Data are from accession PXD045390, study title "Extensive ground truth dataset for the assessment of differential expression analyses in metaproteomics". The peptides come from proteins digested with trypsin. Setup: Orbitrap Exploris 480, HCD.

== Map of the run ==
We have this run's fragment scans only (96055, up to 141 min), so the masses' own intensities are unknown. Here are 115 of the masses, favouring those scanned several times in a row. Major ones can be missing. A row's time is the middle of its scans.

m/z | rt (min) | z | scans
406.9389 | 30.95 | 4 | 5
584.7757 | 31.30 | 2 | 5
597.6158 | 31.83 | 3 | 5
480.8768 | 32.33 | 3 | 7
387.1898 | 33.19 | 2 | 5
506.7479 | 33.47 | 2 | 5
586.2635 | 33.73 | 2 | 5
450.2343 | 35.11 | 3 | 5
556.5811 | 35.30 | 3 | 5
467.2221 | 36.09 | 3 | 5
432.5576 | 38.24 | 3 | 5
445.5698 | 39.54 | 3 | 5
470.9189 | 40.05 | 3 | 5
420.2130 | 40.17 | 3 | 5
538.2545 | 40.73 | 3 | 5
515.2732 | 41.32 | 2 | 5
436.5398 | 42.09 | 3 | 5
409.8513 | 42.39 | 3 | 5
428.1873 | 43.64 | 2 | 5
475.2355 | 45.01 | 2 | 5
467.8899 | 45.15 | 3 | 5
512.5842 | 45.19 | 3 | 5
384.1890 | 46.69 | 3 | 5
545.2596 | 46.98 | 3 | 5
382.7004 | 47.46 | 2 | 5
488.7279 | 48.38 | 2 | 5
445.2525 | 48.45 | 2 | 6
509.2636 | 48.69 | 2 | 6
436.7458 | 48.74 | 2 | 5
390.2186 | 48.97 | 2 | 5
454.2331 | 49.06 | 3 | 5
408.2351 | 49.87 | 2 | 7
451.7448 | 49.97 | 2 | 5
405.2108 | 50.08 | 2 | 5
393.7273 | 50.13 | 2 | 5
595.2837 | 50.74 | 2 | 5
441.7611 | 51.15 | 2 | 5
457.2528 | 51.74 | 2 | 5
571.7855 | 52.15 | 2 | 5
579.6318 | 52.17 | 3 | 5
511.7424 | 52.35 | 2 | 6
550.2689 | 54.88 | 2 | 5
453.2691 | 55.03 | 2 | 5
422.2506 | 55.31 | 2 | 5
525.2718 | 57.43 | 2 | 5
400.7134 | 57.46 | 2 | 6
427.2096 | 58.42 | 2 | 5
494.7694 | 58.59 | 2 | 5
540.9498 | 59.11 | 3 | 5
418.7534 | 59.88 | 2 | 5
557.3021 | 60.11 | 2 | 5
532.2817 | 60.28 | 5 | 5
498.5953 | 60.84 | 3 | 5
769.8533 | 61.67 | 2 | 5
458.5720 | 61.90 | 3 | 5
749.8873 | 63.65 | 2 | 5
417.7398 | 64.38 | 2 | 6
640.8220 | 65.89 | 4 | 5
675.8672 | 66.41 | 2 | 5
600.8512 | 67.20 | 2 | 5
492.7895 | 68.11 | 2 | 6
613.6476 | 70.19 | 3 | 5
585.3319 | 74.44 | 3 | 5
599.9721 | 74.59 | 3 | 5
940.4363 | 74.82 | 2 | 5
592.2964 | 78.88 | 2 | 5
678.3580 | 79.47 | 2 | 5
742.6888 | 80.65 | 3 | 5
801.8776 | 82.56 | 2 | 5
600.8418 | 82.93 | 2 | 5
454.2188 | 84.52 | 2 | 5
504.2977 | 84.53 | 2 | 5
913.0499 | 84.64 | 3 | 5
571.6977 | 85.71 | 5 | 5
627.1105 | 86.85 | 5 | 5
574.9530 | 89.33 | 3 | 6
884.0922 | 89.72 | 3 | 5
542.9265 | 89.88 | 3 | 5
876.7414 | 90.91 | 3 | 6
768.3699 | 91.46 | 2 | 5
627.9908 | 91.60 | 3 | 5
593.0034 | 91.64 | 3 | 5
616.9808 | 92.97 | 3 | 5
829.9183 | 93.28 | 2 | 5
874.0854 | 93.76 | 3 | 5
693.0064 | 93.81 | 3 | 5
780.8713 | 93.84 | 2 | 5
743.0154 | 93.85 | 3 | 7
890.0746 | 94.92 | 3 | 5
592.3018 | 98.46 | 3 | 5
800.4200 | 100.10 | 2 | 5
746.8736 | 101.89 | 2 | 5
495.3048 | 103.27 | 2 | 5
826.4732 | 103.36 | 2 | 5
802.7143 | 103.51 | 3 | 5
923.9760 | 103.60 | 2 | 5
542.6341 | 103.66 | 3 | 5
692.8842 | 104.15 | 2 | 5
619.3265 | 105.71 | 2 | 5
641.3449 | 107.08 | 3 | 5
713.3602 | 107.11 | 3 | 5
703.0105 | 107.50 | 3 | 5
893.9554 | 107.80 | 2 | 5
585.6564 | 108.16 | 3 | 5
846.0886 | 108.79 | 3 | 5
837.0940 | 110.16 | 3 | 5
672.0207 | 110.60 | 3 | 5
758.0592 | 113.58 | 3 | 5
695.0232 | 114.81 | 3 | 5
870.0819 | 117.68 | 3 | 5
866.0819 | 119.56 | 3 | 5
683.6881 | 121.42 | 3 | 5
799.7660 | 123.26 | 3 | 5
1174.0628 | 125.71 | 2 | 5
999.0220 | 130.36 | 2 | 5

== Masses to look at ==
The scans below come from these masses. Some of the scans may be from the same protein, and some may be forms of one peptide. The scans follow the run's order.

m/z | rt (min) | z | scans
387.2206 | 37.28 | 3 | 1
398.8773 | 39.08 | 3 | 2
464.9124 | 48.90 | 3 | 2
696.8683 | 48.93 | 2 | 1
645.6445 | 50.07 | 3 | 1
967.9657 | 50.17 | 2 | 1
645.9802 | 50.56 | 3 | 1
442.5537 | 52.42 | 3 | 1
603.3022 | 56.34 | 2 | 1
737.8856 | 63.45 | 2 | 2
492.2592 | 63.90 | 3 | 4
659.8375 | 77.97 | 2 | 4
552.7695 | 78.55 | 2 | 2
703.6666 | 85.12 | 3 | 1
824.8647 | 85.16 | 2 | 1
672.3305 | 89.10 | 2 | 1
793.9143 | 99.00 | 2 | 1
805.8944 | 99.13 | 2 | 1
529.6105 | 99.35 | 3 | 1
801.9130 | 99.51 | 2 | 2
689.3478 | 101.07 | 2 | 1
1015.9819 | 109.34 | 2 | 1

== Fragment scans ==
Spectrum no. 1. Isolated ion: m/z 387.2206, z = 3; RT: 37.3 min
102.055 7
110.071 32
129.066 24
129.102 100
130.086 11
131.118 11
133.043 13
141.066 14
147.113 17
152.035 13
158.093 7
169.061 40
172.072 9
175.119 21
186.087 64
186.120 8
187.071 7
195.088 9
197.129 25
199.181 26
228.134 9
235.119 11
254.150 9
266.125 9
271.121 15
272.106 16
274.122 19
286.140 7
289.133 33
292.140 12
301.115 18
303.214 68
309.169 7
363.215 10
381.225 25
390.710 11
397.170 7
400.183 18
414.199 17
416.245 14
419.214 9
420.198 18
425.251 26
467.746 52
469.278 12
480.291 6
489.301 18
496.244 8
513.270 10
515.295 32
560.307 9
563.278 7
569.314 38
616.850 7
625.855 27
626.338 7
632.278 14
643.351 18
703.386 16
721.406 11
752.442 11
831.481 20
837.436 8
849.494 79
Fragment assignments: imm(E) (102.055); y1-NH3 (158.093); y1 (175.119); a2 (186.120); b4-H2O (480.291); y5 (563.278)
Possible identities:
#1 VNVK[Carbamidomethyl]VTEGTR (30%)
#2 LGDQVIEASVK selected as M+1 (15%)
The fragments do not clearly separate these candidates.
From: Large ribosomal subunit protein bL19 (rplS, Q1MAK2, Rhizobium johnstonii), if the peptide is right

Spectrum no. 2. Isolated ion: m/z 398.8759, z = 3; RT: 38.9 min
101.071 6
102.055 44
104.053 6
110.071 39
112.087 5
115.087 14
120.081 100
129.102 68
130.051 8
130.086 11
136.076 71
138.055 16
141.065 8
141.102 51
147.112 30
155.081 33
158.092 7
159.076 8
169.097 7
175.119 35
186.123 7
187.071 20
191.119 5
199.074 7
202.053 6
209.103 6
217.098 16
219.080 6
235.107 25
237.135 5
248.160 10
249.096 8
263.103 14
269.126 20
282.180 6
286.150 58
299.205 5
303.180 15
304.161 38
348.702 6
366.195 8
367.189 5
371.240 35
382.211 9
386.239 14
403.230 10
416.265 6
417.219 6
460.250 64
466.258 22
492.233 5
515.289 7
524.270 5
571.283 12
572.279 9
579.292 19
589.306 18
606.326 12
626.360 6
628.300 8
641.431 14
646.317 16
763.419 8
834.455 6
Fragment assignments: imm(E) (102.055); imm(R-NH3) (112.087); imm(Y) (136.076); b2-H2O++ (141.102); y1-NH3 (158.092); y1 (175.119); b2-NH3 (282.180); y2-H2O (286.150); b2 (299.205); y2 (304.161); b3 (386.239); y3 (403.230); y4 (460.250); y5-H2O (571.283); y5 (589.306); b5 (606.326); y6-H2O (628.300); y6 (646.317)
Possible identities:
#1 K[Carbamidomethyl]ISYGEGVER (75%)
From: Large ribosomal subunit protein bL19 (rplS, Q1MAK2, Rhizobium johnstonii), if the peptide is right

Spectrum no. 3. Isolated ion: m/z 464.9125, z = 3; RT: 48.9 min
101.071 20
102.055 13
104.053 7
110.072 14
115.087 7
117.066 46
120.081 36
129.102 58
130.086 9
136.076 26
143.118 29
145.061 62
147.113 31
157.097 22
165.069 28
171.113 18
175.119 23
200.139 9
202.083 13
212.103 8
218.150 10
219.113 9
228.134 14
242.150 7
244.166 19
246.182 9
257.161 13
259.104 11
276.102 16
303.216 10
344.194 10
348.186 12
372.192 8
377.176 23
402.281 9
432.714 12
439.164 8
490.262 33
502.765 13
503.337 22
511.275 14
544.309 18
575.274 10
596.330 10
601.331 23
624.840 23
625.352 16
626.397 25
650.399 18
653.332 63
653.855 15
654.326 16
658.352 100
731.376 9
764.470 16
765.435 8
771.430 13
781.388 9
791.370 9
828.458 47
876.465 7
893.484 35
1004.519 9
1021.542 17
Fragment assignments: imm(Q) (101.071); imm(E) (102.055); a2 (117.066); imm(F) (120.081); y1-H2O (129.102); y1-NH3 (130.086); b2 (145.061); y1 (147.113); b3 (202.083); int. GGL (228.134); b4 (259.104); y2 (303.216); a5 (344.194); b5 (372.192); y3 (402.281); y8-NH3++ (502.765); y8++ (511.275); y10++ (596.330); y11++ (624.840); y5 (650.399); y7-NH3 (876.465); y7 (893.484); y8-NH3 (1004.519); y8 (1021.542)
Possible identities:
#1 SGGGLQENFTVRK (99%)
From: Large ribosomal subunit protein bL19 (rplS, Q1MAK2, Rhizobium johnstonii)
Looks chimeric with: VGIGGPVGSGK, charge 2, m/z 464.27; its peaks: b2 (157.097); y4 (348.186); y6 (544.309); y7 (601.331); y8 (658.352); y10 (828.458)

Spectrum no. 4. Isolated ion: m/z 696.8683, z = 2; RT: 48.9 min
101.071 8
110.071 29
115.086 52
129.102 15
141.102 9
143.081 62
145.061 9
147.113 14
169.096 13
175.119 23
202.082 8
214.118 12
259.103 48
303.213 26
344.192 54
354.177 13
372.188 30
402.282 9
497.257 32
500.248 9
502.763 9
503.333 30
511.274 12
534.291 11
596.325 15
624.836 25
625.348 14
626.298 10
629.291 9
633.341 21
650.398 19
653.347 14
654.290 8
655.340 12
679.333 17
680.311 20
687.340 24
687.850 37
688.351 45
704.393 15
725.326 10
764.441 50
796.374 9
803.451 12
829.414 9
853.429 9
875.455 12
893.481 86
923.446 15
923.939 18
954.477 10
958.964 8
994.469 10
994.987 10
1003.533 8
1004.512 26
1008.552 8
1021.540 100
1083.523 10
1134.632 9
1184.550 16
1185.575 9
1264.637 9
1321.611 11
The same neutral mass as scan 3, at another charge and at about the same time. Recurring here: that scan's y2, y3, y5, y7, y8, y8++, y10++ and y11++.
Fragment assignments: imm(Q) (101.071); y1-H2O (129.102); b2 (145.061); y1 (147.113); b3 (202.082); b4 (259.103); y2 (303.213); a5 (344.192); b5-H2O (354.177); b5 (372.188); y3 (402.282); b6 (500.248); y8-NH3++ (502.763); y4 (503.333); y8++ (511.274); y10++ (596.325); y11++ (624.836); b7 (629.291); y5 (650.398); y12++ (653.347); precursor-NH3++ (688.351); b8-H2O (725.326); y6 (764.441); y7 (893.481); y8-H2O (1003.533); y8-NH3 (1004.512); y8 (1021.540); y9 (1134.632)
Possible identities:
#1 SGGGLQENFTVRK (99%)
From: Large ribosomal subunit protein bL19 (rplS, Q1MAK2, Rhizobium johnstonii)

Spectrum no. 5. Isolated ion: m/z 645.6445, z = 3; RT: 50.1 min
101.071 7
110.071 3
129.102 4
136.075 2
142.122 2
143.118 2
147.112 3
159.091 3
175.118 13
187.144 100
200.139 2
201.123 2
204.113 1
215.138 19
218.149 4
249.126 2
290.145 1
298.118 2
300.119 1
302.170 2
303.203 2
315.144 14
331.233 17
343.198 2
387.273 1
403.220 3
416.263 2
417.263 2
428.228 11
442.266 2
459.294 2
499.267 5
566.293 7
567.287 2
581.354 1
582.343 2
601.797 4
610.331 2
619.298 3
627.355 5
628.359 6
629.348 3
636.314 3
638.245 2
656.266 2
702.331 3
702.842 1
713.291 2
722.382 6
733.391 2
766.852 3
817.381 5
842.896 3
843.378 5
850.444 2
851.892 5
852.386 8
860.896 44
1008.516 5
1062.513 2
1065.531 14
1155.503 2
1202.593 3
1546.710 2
Fragment assignments: imm(Q) (101.071); imm(H) (110.071); imm(Y) (136.075); y1 (175.118); a2 (187.144); int. IS (201.123); b2 (215.138); y2 (290.145); b3 (302.170); b4 (403.220); y4 (566.293); y11++ (601.797); y12-H2O++ (636.314); y13++ (702.331); y6 (722.382); b15++ (766.852); y15++ (817.381); y7 (850.444); y16-H2O++ (851.892); b8-H2O (852.386); y16++ (860.896); y9 (1008.516); y10 (1065.531); y11 (1202.593)
Possible identities:
#1 TISTENSHGGTQGVYLDR (99%)
From: S-formylglutathione hydrolase (esd, Q1M3U0, Rhizobium johnstonii)

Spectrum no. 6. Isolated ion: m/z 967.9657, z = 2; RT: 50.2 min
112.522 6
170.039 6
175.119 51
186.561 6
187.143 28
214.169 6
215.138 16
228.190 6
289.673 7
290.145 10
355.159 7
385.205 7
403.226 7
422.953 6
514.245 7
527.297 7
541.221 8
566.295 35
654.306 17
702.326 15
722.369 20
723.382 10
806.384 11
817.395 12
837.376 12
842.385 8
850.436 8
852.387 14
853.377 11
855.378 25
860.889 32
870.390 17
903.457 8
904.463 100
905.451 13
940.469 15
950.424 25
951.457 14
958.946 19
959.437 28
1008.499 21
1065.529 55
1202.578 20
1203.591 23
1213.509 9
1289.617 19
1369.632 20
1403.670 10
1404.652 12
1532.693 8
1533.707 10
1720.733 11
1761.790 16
The same neutral mass as scan 5, at another charge and at about the same time. The peaks in common include scan 5's y6, y7, y9, y10, y11, y13++, y15++ and y16++.
Fragment assignments: y1 (175.119); a2 (187.143); b2 (215.138); y2 (290.145); b4-H2O (385.205); b4 (403.226); b5-H2O (514.245); y4 (566.295); y13++ (702.326); y6 (722.369); y15++ (817.395); y7 (850.436); b8-H2O (852.387); b8-NH3 (853.377); y16++ (860.889); b8 (870.390); precursor-H2O++ (958.946); precursor-NH3++ (959.437); y9 (1008.499); y10 (1065.529); y11 (1202.578); y11 13C (1203.591); y12 (1289.617); b14 (1369.632); y13 (1403.670); b15 (1532.693); b15 13C (1533.707)
Possible identities:
#1 TISTENSHGGTQGVYLDR (99%)
From: S-formylglutathione hydrolase (esd, Q1M3U0, Rhizobium johnstonii)

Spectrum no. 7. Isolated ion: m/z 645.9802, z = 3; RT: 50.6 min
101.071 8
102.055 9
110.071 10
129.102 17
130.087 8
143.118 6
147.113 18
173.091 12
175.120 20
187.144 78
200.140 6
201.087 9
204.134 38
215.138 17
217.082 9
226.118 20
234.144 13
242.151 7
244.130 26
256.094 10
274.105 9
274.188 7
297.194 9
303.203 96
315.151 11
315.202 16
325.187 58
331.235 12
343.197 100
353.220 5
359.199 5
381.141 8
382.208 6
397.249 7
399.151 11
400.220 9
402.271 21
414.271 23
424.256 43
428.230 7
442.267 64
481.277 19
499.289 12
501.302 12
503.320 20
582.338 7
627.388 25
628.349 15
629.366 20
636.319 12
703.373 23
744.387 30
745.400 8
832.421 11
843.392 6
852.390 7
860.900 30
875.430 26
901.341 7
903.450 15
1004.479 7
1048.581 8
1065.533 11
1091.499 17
Fragment assignments: imm(Q) (101.071); imm(E) (102.055); imm(H) (110.071); y1 (175.120); a2 (187.144); b2 (215.138); y12-H2O++ (636.319); y7-H2O (832.421); b8-H2O (852.390); y16++ (860.900); y10 (1065.533)
Possible identities:
#1 TISTENSHGGTQGVYLDR selected as M+1 (40%)
From: S-formylglutathione hydrolase (esd, Q1M3U0, Rhizobium johnstonii), if the peptide is right

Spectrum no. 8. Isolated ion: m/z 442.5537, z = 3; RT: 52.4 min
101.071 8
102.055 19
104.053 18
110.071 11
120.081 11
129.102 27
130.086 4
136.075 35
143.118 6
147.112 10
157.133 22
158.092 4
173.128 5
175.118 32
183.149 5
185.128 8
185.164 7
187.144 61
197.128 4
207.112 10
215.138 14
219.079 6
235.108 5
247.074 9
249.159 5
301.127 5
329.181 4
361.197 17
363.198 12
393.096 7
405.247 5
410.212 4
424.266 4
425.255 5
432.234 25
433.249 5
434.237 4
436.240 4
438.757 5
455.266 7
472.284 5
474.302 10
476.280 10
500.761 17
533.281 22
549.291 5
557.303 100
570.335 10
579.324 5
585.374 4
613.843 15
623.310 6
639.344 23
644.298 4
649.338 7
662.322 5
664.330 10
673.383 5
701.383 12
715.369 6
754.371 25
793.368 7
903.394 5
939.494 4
Fragment assignments: imm(E) (102.055); imm(Y) (136.075); y1-NH3 (158.092); y1 (175.118); y2 (361.197); b3 (405.247); y3 (432.234); y4 (533.281); y5 (662.322); b6 (664.330); b7 (793.368); y8-H2O (903.394)
Possible identities:
#1 KYLGSDETAWR (99%)
From: S-formylglutathione hydrolase (esd, Q1M3U0, Rhizobium johnstonii)
Looks chimeric with: MDYISTR, charge 2, m/z 443.21; its peaks: b2 (247.074); y3 (363.198); y4 (476.280); y5 (639.344); y6 (754.371)

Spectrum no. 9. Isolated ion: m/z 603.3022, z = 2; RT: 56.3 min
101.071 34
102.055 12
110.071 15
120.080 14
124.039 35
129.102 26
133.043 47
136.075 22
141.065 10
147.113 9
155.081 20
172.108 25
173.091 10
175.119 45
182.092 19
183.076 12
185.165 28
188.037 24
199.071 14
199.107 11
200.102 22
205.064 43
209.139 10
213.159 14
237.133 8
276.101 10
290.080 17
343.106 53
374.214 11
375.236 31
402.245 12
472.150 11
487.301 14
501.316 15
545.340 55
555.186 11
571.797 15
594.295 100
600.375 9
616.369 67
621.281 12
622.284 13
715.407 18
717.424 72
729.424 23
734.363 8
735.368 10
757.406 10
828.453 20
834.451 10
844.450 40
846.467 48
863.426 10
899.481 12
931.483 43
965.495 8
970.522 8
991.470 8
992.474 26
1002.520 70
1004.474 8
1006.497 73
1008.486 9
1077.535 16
Fragment assignments: a1 (101.071); imm(E) (102.055); imm(C(cam)) (133.043); int. TA-H2O (155.081); a2 (172.108); int. TA (173.091); y1 (175.119); b2-H2O (182.092); b2-NH3 (183.076); b2 (200.102); int. C[Carbamidomethyl]E (290.080); b3-NH3 (343.106); y3 (375.236); b4-NH3 (472.150); y5 (545.340); precursor-H2O++ (594.295); y7 (717.424); y8-H2O (828.453); y8 (846.467); y9 (1006.497); y10 (1077.535)
Possible identities:
#1 QAC[Carbamidomethyl]ETAGISLR (99%)
From: S-formylglutathione hydrolase (esd, Q1M3U0, Rhizobium johnstonii)
Looks chimeric with: GM[Oxidation]ASDIEIQAR, charge 2, m/z 603.79; its peaks: b2 (205.064); b3 (276.101); y3 (374.214); y4 (487.301); y6 (729.424); y7 (844.450); y8 (931.483); y9 (1002.520)

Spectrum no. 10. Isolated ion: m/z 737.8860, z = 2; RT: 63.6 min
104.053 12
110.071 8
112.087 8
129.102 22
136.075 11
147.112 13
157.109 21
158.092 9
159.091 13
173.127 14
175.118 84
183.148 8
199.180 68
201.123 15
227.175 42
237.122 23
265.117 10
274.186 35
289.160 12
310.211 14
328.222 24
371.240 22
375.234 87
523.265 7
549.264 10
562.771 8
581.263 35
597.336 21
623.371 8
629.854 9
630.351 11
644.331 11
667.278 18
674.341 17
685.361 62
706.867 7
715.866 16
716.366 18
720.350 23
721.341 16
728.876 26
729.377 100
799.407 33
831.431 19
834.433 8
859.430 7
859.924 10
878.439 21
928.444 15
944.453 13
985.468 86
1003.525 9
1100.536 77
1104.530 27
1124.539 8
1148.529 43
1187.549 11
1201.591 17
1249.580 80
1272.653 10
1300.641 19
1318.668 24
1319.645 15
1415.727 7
Fragment assignments: imm(R-NH3) (112.087); y1-H2O (157.109); y1-NH3 (158.092); y1 (175.118); y2 (274.186); b3 (371.240); y3 (375.234); b5 (597.336); y6 (644.331); precursor-H2O++ (728.876); precursor-NH3++ (729.377); b7 (831.431); y8 (878.439); b10 (1100.536); y10 (1104.530); b11 (1201.591); a12 (1272.653); b12 (1300.641); y12 (1318.668)
Possible identities:
#1 RTLPEFSPGDTVR (99%)
From: Large ribosomal subunit protein bL19 (rplS, Q1MAK2, Rhizobium johnstonii)

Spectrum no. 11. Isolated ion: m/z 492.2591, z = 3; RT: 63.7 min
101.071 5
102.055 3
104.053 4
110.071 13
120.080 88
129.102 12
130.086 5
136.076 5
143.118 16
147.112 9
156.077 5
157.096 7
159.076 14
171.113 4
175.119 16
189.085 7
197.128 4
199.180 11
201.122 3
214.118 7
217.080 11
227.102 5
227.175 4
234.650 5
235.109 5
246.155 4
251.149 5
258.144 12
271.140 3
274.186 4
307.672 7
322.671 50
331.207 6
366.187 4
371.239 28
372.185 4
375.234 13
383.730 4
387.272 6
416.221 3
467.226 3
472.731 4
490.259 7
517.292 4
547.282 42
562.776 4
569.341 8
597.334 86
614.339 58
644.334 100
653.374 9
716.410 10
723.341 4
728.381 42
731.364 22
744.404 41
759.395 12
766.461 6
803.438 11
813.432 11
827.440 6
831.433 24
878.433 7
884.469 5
The same neutral mass as scan 10, at another charge and at about the same time. Recurring here: that scan's b3, b5, b7, y1, y2, y3, y6 and y8.
Fragment assignments: imm(E) (102.055); imm(F) (120.080); y1 (175.119); int. DT-CO (189.085); int. TV (201.122); int. DT (217.080); int. PE (227.102); b4++ (234.650); int. FS (235.109); y2 (274.186); y6++ (322.671); y7++ (366.187); b3 (371.239); y3 (375.234); b7++ (416.221); y4 (490.259); y5 (547.282); a5 (569.341); b5 (597.334); y6 (644.334); a6 (716.410); y7 (731.364); b6 (744.404); a7 (803.438); b7 (831.433); y8 (878.433)
Possible identities:
#1 RTLPEFSPGDTVR (99%)
From: Large ribosomal subunit protein bL19 (rplS, Q1MAK2, Rhizobium johnstonii)

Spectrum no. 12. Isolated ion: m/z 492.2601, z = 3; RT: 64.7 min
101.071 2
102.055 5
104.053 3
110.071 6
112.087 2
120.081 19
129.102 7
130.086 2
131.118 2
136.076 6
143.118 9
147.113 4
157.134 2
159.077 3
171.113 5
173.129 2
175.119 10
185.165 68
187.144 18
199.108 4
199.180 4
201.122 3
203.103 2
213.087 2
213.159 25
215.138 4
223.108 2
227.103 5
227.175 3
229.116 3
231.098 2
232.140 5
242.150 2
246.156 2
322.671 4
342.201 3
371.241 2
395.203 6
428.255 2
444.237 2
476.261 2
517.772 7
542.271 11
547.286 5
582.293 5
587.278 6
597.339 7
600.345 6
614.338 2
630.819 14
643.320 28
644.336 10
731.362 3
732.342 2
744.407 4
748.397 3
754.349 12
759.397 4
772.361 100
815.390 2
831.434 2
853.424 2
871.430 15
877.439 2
The same neutral mass as scan 10, in a different charge state. Recurring here: scan 10's b3, b5, b7, y1 and y6.
Fragment assignments: imm(E) (102.055); imm(R-NH3) (112.087); imm(F) (120.081); y1 (175.119); y6++ (322.671); b3 (371.241); y5 (547.286); b5 (597.339); y6 (644.336); y7 (731.362); b6 (744.407); b7 (831.434)
Possible identities:
#1 RTLPEFSPGDTVR (90%)
From: Large ribosomal subunit protein bL19 (rplS, Q1MAK2, Rhizobium johnstonii)
Looks chimeric with: LVETFYGR, charge 2, m/z 492.76; its peaks: b2 (213.159); y2 (232.140); b3 (342.201); y3 (395.203); y4 (542.271); y5 (643.320); y6 (772.361); y7 (871.430)

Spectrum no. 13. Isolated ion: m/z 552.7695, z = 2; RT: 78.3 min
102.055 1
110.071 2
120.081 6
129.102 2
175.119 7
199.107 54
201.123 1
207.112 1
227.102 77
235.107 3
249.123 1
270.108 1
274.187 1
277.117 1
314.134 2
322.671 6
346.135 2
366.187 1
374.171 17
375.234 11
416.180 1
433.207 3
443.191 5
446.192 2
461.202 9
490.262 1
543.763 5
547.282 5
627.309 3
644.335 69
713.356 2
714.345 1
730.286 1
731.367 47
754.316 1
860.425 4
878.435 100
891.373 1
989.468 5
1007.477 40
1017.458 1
Relative to scan 11, the neutral mass is about 370.23 Da lighter. The peaks in common include scan 11's y3, y4, y5, y6, y6++, y7, y7++ and y8. Moved by the same mass: that scan's b5 to 227.102 (b2 here), b6 to 374.171 (b3 here), b7 to 461.202 (b4 here).
Fragment assignments: imm(E) (102.055); imm(F) (120.081); y1 (175.119); a2 (199.107); int. TV (201.123); int. FS-CO (207.112); b2 (227.102); int. FS (235.107); int. EF-CO (249.123); int. PGD (270.108); y2 (274.187); int. EF (277.117); y6++ (322.671); y7++ (366.187); b3 (374.171); y3 (375.234); a4 (433.207); b4-H2O (443.191); b4 (461.202); y4 (490.262); precursor-H2O++ (543.763); y5 (547.282); y6-NH3 (627.309); y6 (644.335); y7-H2O (713.356); y7-NH3 (714.345); y7 (731.367); y8-H2O (860.425); y8 (878.435); y9-H2O (989.468); y9 (1007.477)
Possible identities:
#1 PEFSPGDTVR (99%)
From: Large ribosomal subunit protein bL19 (rplS, Q1MAK2, Rhizobium johnstonii)

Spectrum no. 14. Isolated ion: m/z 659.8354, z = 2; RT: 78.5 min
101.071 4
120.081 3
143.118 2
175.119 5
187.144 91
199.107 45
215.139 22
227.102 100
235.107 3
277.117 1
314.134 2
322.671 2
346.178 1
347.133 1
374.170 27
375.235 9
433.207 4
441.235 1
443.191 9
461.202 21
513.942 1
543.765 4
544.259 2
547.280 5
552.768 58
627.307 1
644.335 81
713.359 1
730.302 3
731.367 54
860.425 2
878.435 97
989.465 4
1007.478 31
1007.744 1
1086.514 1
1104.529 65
Against scan 11, this peptide measures about 156.10 Da lighter. The peaks in common include scan 11's y1, y3, y5, y6, y6++, y7 and y8. Moved by the same mass: scan 11's b3 to 215.139 (b2 here), b5 to 441.235 (b4 here).
Fragment assignments: imm(F) (120.081); y1 (175.119); a2 (187.144); int. PE-CO (199.107); b2 (215.139); int. PE (227.102); int. FS (235.107); int. EF (277.117); y6++ (322.671); int. PEF (374.170); y3 (375.235); b4 (441.235); int. PEFS (461.202); y10-H2O++ (543.765); y10-NH3++ (544.259); y5 (547.280); y10++ (552.768); y6-NH3 (627.307); y6 (644.335); y7-H2O (713.359); y7 (731.367); y8-H2O (860.425); y8 (878.435); y9-H2O (989.465); y9 (1007.478); y10-H2O (1086.514); y10 (1104.529)
Possible identities:
#1 TLPEFSPGDTVR (99%)
From: Large ribosomal subunit protein bL19 (rplS, Q1MAK2, Rhizobium johnstonii)

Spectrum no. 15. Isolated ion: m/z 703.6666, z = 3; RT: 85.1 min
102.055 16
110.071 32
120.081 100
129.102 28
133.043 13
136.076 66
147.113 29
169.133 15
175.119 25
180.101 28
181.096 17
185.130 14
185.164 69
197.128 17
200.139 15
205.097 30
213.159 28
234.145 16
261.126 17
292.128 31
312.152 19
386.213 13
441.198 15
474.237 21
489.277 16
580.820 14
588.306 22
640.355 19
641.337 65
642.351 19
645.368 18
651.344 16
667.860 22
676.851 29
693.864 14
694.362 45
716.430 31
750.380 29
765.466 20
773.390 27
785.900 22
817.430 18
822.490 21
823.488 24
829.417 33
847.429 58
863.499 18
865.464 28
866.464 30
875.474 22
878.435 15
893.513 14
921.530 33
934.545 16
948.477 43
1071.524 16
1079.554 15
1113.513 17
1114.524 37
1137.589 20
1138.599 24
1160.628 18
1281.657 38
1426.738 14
Fragment assignments: imm(H) (110.071); imm(F) (120.081); y1-H2O (129.102); imm(C(cam)) (133.043); y1 (147.113); b2 (205.097); y2 (234.145); b3 (292.128); y12++ (641.337); y13++ (676.851); y7 (750.380); y15++ (785.900); y16++ (829.417); y8 (847.429); y10 (1071.524); y12 (1281.657)
Possible identities:
#1 FGSC[Carbamidomethyl]SAFAPISHPSVSGWSK (99%)
From: S-formylglutathione hydrolase (esd, Q1M3U0, Rhizobium johnstonii)

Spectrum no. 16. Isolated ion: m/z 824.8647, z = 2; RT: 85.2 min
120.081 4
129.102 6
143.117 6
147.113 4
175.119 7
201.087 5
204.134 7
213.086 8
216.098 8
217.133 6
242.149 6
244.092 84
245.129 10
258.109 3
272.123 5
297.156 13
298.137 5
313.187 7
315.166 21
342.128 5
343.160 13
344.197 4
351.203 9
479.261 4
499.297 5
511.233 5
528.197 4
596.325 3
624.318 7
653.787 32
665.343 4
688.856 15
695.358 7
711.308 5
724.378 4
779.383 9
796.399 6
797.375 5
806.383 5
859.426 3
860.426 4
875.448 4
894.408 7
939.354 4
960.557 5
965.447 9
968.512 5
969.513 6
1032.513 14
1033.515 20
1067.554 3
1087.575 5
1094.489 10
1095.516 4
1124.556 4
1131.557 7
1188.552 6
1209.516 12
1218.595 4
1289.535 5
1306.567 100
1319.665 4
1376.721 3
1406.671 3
Fragment assignments: imm(F) (120.081); y1-H2O (129.102); y1 (147.113); int. EA (201.087); y2 (204.134); int. PD (213.086); a3 (216.098); b3 (244.092); a4 (315.166); int. PDE (342.128); b4 (343.160); y3 (351.203); y4 (479.261); int. PDEAD (528.197); y11++ (653.787); y5 (665.343); y6 (779.383); y7 (894.408); y8 (965.447); y9 (1094.489); y10 (1209.516); y11-NH3 (1289.535); y11 (1306.567)
Possible identities:
#1 GDAVPDEADNWQFGK (99%)
From: S-formylglutathione hydrolase (esd, Q1M3U0, Rhizobium johnstonii)

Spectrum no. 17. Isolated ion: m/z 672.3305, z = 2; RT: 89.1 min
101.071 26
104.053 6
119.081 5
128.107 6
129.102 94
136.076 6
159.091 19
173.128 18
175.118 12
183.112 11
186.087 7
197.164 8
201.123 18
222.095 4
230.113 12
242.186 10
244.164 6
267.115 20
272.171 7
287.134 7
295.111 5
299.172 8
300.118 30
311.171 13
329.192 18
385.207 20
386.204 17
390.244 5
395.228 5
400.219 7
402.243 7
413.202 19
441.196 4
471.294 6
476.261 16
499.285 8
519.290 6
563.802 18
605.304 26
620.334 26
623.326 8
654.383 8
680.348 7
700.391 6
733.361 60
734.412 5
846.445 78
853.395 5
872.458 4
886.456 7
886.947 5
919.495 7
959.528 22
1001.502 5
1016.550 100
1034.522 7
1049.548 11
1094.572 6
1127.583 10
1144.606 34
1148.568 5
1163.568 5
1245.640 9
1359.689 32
Fragment assignments: imm(M) (104.053); y1-H2O (129.102); imm(Y) (136.076); y2 (244.164); a2 (267.115); b2 (295.111); y6 (700.391); y9 (1049.548)
Possible identities:
#1 MYSYVVDELPK (90%)
From: S-formylglutathione hydrolase (esd, Q1M3U0, Rhizobium johnstonii)
Looks chimeric with: VTQGLLQEFGPR, charge 2, m/z 672.87; its peaks: y1 (175.118); b2 (201.123); y2 (272.171); y3 (329.192); b4 (386.204); y4 (476.261); b5 (499.285); y5 (605.304); y6 (733.361); y7 (846.445); y8 (959.528); y9 (1016.550); y10 (1144.606)

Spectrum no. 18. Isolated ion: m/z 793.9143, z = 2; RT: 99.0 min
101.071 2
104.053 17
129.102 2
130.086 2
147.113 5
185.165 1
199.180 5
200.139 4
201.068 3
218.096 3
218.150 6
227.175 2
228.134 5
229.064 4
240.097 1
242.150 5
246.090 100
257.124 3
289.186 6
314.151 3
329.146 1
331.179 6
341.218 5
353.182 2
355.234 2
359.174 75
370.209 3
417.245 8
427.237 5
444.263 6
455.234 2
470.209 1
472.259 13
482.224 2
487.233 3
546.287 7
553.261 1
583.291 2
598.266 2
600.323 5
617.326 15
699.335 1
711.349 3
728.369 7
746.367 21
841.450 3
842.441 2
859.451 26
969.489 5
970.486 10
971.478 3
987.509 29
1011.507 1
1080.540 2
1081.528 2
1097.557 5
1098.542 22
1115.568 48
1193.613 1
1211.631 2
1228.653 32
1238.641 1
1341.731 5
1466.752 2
Fragment assignments: imm(Q) (101.071); imm(M) (104.053); y1-H2O (129.102); y1-NH3 (130.086); y1 (147.113); int. II-CO (199.180); y2-H2O (200.139); a2 (218.096); y2 (218.150); int. II (227.175); int. NI (228.134); b2-NH3 (229.064); int. IQ (242.150); b2 (246.090); int. QQ (257.124); y3 (289.186); int. AEQ (329.146); a3 (331.179); int. NII (341.218); int. IIQ (355.234); b3 (359.174); int. IQQ (370.209); y4 (417.245); a4 (444.263); b4-NH3 (455.234); b4 (472.259); y5 (546.287); b5-NH3 (583.291); b5 (600.323); y6 (617.326); b6-NH3 (711.349); b6 (728.369); y7 (746.367); y8 (859.451); y9-H2O (969.489); y9 (987.509); y10-H2O (1097.557); y10-NH3 (1098.542); y10 (1115.568); y11-NH3 (1211.631); y11 (1228.653); y12 (1341.731)
Possible identities:
#1 MNIIQQLEAEQAAK (99%)
From: Large ribosomal subunit protein bL19 (rplS, Q1MAK2, Rhizobium johnstonii)

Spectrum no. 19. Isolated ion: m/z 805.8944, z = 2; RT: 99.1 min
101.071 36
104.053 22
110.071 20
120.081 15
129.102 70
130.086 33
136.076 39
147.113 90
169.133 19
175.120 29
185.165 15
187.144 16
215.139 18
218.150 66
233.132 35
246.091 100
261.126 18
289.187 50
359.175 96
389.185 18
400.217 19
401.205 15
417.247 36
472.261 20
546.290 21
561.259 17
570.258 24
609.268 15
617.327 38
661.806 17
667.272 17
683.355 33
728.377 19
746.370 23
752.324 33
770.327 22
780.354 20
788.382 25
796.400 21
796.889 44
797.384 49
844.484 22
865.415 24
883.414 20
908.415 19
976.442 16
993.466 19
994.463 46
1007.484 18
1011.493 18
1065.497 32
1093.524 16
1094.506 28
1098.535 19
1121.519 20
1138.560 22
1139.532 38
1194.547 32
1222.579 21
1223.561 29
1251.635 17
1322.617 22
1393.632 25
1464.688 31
Compared with scan 18, the neutral mass is about 23.96 Da heavier. The peaks in common include that scan's b4, b6, y1, y2, y3, y4, y5 and y6. Shifted by that mass: that scan's y7 to 770.327, y8 to 883.414, y10 to 1139.532.
Fragment assignments: imm(Q) (101.071); imm(M) (104.053); y1-H2O (129.102); y1-NH3 (130.086); y1 (147.113); y2 (218.150); b2 (246.091); y3 (289.187); b3 (359.175); y4-NH3 (400.217); y4 (417.247); b4 (472.261); y5 (546.290); y10-H2O++ (561.259); y6 (617.327); y12++ (683.355); b6 (728.377); y7-H2O (752.324); y7 (770.327); precursor-H2O++ (796.889); precursor-NH3++ (797.384); y8-H2O (865.415); y8 (883.414); b8-H2O (976.442); y9-H2O (993.466); b8 (994.463); b9 (1065.497); y10-H2O (1121.519); y10 (1139.532); b10 (1194.547); b11 (1322.617); b12 (1393.632); b13 (1464.688)
Possible identities:
#1 MNIIQQLEAEQAAK, carrying an aluminium ion in place of three protons (+23.958 Da) at an undetermined site (90%)
From: Large ribosomal subunit protein bL19 (rplS, Q1MAK2, Rhizobium johnstonii)

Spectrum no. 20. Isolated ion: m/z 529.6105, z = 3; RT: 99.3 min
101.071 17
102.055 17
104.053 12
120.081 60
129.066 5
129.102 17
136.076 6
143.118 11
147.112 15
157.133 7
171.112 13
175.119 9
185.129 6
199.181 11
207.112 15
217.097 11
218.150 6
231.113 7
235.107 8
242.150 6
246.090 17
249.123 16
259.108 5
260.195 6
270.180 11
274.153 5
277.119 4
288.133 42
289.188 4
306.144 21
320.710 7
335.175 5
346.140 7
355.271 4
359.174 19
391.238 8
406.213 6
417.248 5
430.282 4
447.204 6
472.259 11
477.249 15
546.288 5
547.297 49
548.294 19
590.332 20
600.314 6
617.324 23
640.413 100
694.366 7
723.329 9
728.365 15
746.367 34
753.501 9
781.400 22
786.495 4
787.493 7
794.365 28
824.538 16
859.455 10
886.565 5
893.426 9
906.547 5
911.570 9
The same neutral mass as scan 18, at another charge and at about the same time. Recurring here: that scan's y1, y2, y3, y4, y5, y6, y7 and y8.
Fragment assignments: imm(Q) (101.071); imm(E) (102.055); imm(M) (104.053); y1-H2O (129.102); y1 (147.112); y2 (218.150); b2 (246.090); y3 (289.188); b3 (359.174); y4 (417.248); b4 (472.259); y5 (546.288); b5 (600.314); y6 (617.324); y7 (746.367); y8 (859.455)
Possible identities:
#1 MNIIQQLEAEQAAK (99%)
From: Large ribosomal subunit protein bL19 (rplS, Q1MAK2, Rhizobium johnstonii)
Looks chimeric with: FSALPLVVGR, charge 2, m/z 529.82; its peaks: y1 (175.119); b2 (235.107); b3 (306.144); y6 (640.413); y7 (753.501); y8 (824.538); y9 (911.570)

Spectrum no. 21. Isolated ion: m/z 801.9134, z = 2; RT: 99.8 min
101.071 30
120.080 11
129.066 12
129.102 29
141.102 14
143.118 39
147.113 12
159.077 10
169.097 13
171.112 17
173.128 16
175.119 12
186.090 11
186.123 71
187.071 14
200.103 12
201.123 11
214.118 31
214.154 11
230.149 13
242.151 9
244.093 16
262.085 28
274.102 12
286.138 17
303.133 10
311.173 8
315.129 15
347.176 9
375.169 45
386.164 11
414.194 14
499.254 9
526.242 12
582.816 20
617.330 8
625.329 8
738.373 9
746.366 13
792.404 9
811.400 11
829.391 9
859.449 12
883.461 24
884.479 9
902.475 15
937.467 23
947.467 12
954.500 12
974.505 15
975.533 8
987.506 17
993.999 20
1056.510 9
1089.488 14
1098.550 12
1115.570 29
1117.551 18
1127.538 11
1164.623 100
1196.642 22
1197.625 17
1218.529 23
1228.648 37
Against scan 18, the neutral mass is about 16.00 Da heavier. Shared peaks include that scan's y1, y6, y7, y8, y9, y10 and y11. Shifted by that mass: that scan's b2 to 262.085, b3 to 375.169.
Fragment assignments: imm(Q) (101.071); y1-H2O (129.102); y1 (147.113); y2-NH3 (201.123); b2 (262.085); b3-CH4SO (311.173); a3 (347.176); b3 (375.169); y6 (617.330); y7 (746.366); y8 (859.449); y9 (987.506); y10-NH3 (1098.550); y10 (1115.570); y11 (1228.648)
Possible identities:
#1 M[Oxidation]NIIQQLEAEQAAK (99%)
From: Large ribosomal subunit protein bL19 (rplS, Q1MAK2, Rhizobium johnstonii)
Looks chimeric with: GESLEDYWVYTDK, charge 2, m/z 802.86; its peaks: b2 (187.071); b3 (274.102); y6 (811.400); y8 (1089.488); y9 (1218.529)

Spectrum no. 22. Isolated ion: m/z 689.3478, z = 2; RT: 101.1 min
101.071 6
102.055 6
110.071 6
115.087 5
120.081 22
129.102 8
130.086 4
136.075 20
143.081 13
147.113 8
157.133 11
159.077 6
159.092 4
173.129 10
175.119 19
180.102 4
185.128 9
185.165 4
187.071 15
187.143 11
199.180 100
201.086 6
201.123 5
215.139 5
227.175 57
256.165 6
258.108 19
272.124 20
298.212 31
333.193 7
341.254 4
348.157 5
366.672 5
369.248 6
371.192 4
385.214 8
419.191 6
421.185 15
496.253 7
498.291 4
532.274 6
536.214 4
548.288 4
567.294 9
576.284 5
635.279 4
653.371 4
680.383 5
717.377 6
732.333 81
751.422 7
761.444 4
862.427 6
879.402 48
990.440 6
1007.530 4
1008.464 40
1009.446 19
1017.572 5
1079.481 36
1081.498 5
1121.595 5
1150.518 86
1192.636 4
Fragment assignments: imm(E) (102.055); int. AA-CO (115.087); imm(F) (120.081); int. AA (143.081); int. IA-CO (157.133); y1 (175.119); int. IA (185.128); a2 (199.180); int. AE (201.086); b2 (227.175); int. IAA (256.165); int. AAE (272.124); b3 (298.212); a4 (341.254); int. AEF (348.157); y6++ (366.672); b4 (369.248); int. AAEF (419.191); y3 (421.185); b5 (498.291); y4 (536.214); y5 (635.279); y6 (732.333); y7 (879.402); y8-H2O (990.440); y9 (1079.481); y10 (1150.518)
Possible identities:
#1 LIAAEFPVDMDR selected as M+1 (95%)
From: S-formylglutathione hydrolase (esd, Q1M3U0, Rhizobium johnstonii)

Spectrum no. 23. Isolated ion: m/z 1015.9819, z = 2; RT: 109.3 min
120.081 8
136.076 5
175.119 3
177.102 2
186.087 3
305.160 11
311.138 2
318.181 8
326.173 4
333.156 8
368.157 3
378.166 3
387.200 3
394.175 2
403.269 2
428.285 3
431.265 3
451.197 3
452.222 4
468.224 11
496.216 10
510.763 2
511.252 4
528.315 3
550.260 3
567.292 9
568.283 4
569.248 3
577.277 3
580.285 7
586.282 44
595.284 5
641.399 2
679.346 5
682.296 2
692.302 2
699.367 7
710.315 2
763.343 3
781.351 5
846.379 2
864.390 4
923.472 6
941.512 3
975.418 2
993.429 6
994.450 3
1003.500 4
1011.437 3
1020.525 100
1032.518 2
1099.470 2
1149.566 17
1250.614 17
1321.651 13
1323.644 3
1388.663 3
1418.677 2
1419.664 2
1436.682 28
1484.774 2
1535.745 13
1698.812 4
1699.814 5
Fragment assignments: imm(F) (120.081); imm(Y) (136.076); y1 (175.119); b3 (186.087); a4 (305.160); int. FY (311.138); b4 (333.156); int. GFY (368.157); int. YVD (378.166); y3 (452.222); a5 (468.224); b5 (496.216); a6 (567.292); b6-H2O (577.277); y4 (580.285); b6 (595.284); y5 (679.346); b7-H2O (692.302); b7 (710.315); b8-H2O (763.343); b8 (781.351); b9-H2O (864.390); y7 (923.472); b10-H2O (993.429); y8-NH3 (1003.500); b10 (1011.437); y8 (1020.525); y9 (1149.566); y10 (1250.614); y11 (1321.651); y12-H2O (1418.677); y12-NH3 (1419.664); y12 (1436.682); y13 (1535.745); y14 (1698.812); y14 13C (1699.814)
Possible identities:
#1 GAGFYVDATEPPFVQNYR (99%)
From: S-formylglutathione hydrolase (esd, Q1M3U0, Rhizobium johnstonii)

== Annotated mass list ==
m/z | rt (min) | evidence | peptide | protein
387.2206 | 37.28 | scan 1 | VNVK[Carbamidomethyl]VTEGTR (only a guess) | rplS, if the peptide is right
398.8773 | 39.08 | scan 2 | K[Carbamidomethyl]ISYGEGVER (uncertain) | rplS, if the peptide is right
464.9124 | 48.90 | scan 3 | SGGGLQENFTVRK | rplS
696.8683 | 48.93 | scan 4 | SGGGLQENFTVRK | rplS
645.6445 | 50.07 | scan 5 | TISTENSHGGTQGVYLDR | esd
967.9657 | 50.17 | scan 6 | TISTENSHGGTQGVYLDR | esd
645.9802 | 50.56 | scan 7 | TISTENSHGGTQGVYLDR selected as M+1 (only a guess) | esd, if the peptide is right
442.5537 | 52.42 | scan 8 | KYLGSDETAWR | esd
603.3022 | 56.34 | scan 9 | QAC[Carbamidomethyl]ETAGISLR | esd
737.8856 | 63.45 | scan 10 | RTLPEFSPGDTVR | rplS
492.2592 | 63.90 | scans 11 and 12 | RTLPEFSPGDTVR | rplS
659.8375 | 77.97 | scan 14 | TLPEFSPGDTVR | rplS
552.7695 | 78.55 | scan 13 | PEFSPGDTVR | rplS
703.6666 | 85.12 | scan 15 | FGSC[Carbamidomethyl]SAFAPISHPSVSGWSK | esd
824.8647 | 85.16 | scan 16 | GDAVPDEADNWQFGK | esd
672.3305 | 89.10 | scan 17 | MYSYVVDELPK | esd
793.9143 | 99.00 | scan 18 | MNIIQQLEAEQAAK | rplS
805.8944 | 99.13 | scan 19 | MNIIQQLEAEQAAK plus an aluminium ion in place of three protons (+23.958 Da), site not determined | rplS
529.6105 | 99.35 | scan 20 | MNIIQQLEAEQAAK | rplS
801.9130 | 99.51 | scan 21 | M[Oxidation]NIIQQLEAEQAAK | rplS
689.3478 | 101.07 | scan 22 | LIAAEFPVDMDR selected as M+1 | esd
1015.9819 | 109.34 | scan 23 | GAGFYVDATEPPFVQNYR | esd

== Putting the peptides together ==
- Scans 3, 4, 10, 11, 12, 13, 14, 18, 19, 20 and 21: 5 peptides of Large ribosomal subunit protein bL19 (rplS, Q1MAK2, Rhizobium johnstonii). These scans cover residues 1-14, 19-31 and 55-67 of its 179 residues. Scans 1 and 2 may belong here too.
- Scans 5, 6, 8, 9, 15, 16, 17, 22 and 23: 8 peptides of S-formylglutathione hydrolase (esd, Q1M3U0, Rhizobium johnstonii). These scans cover residues 3-20, 85-140, 164-183, 188-198 and 237-247 of its 278 residues. Scan 7 may belong here too.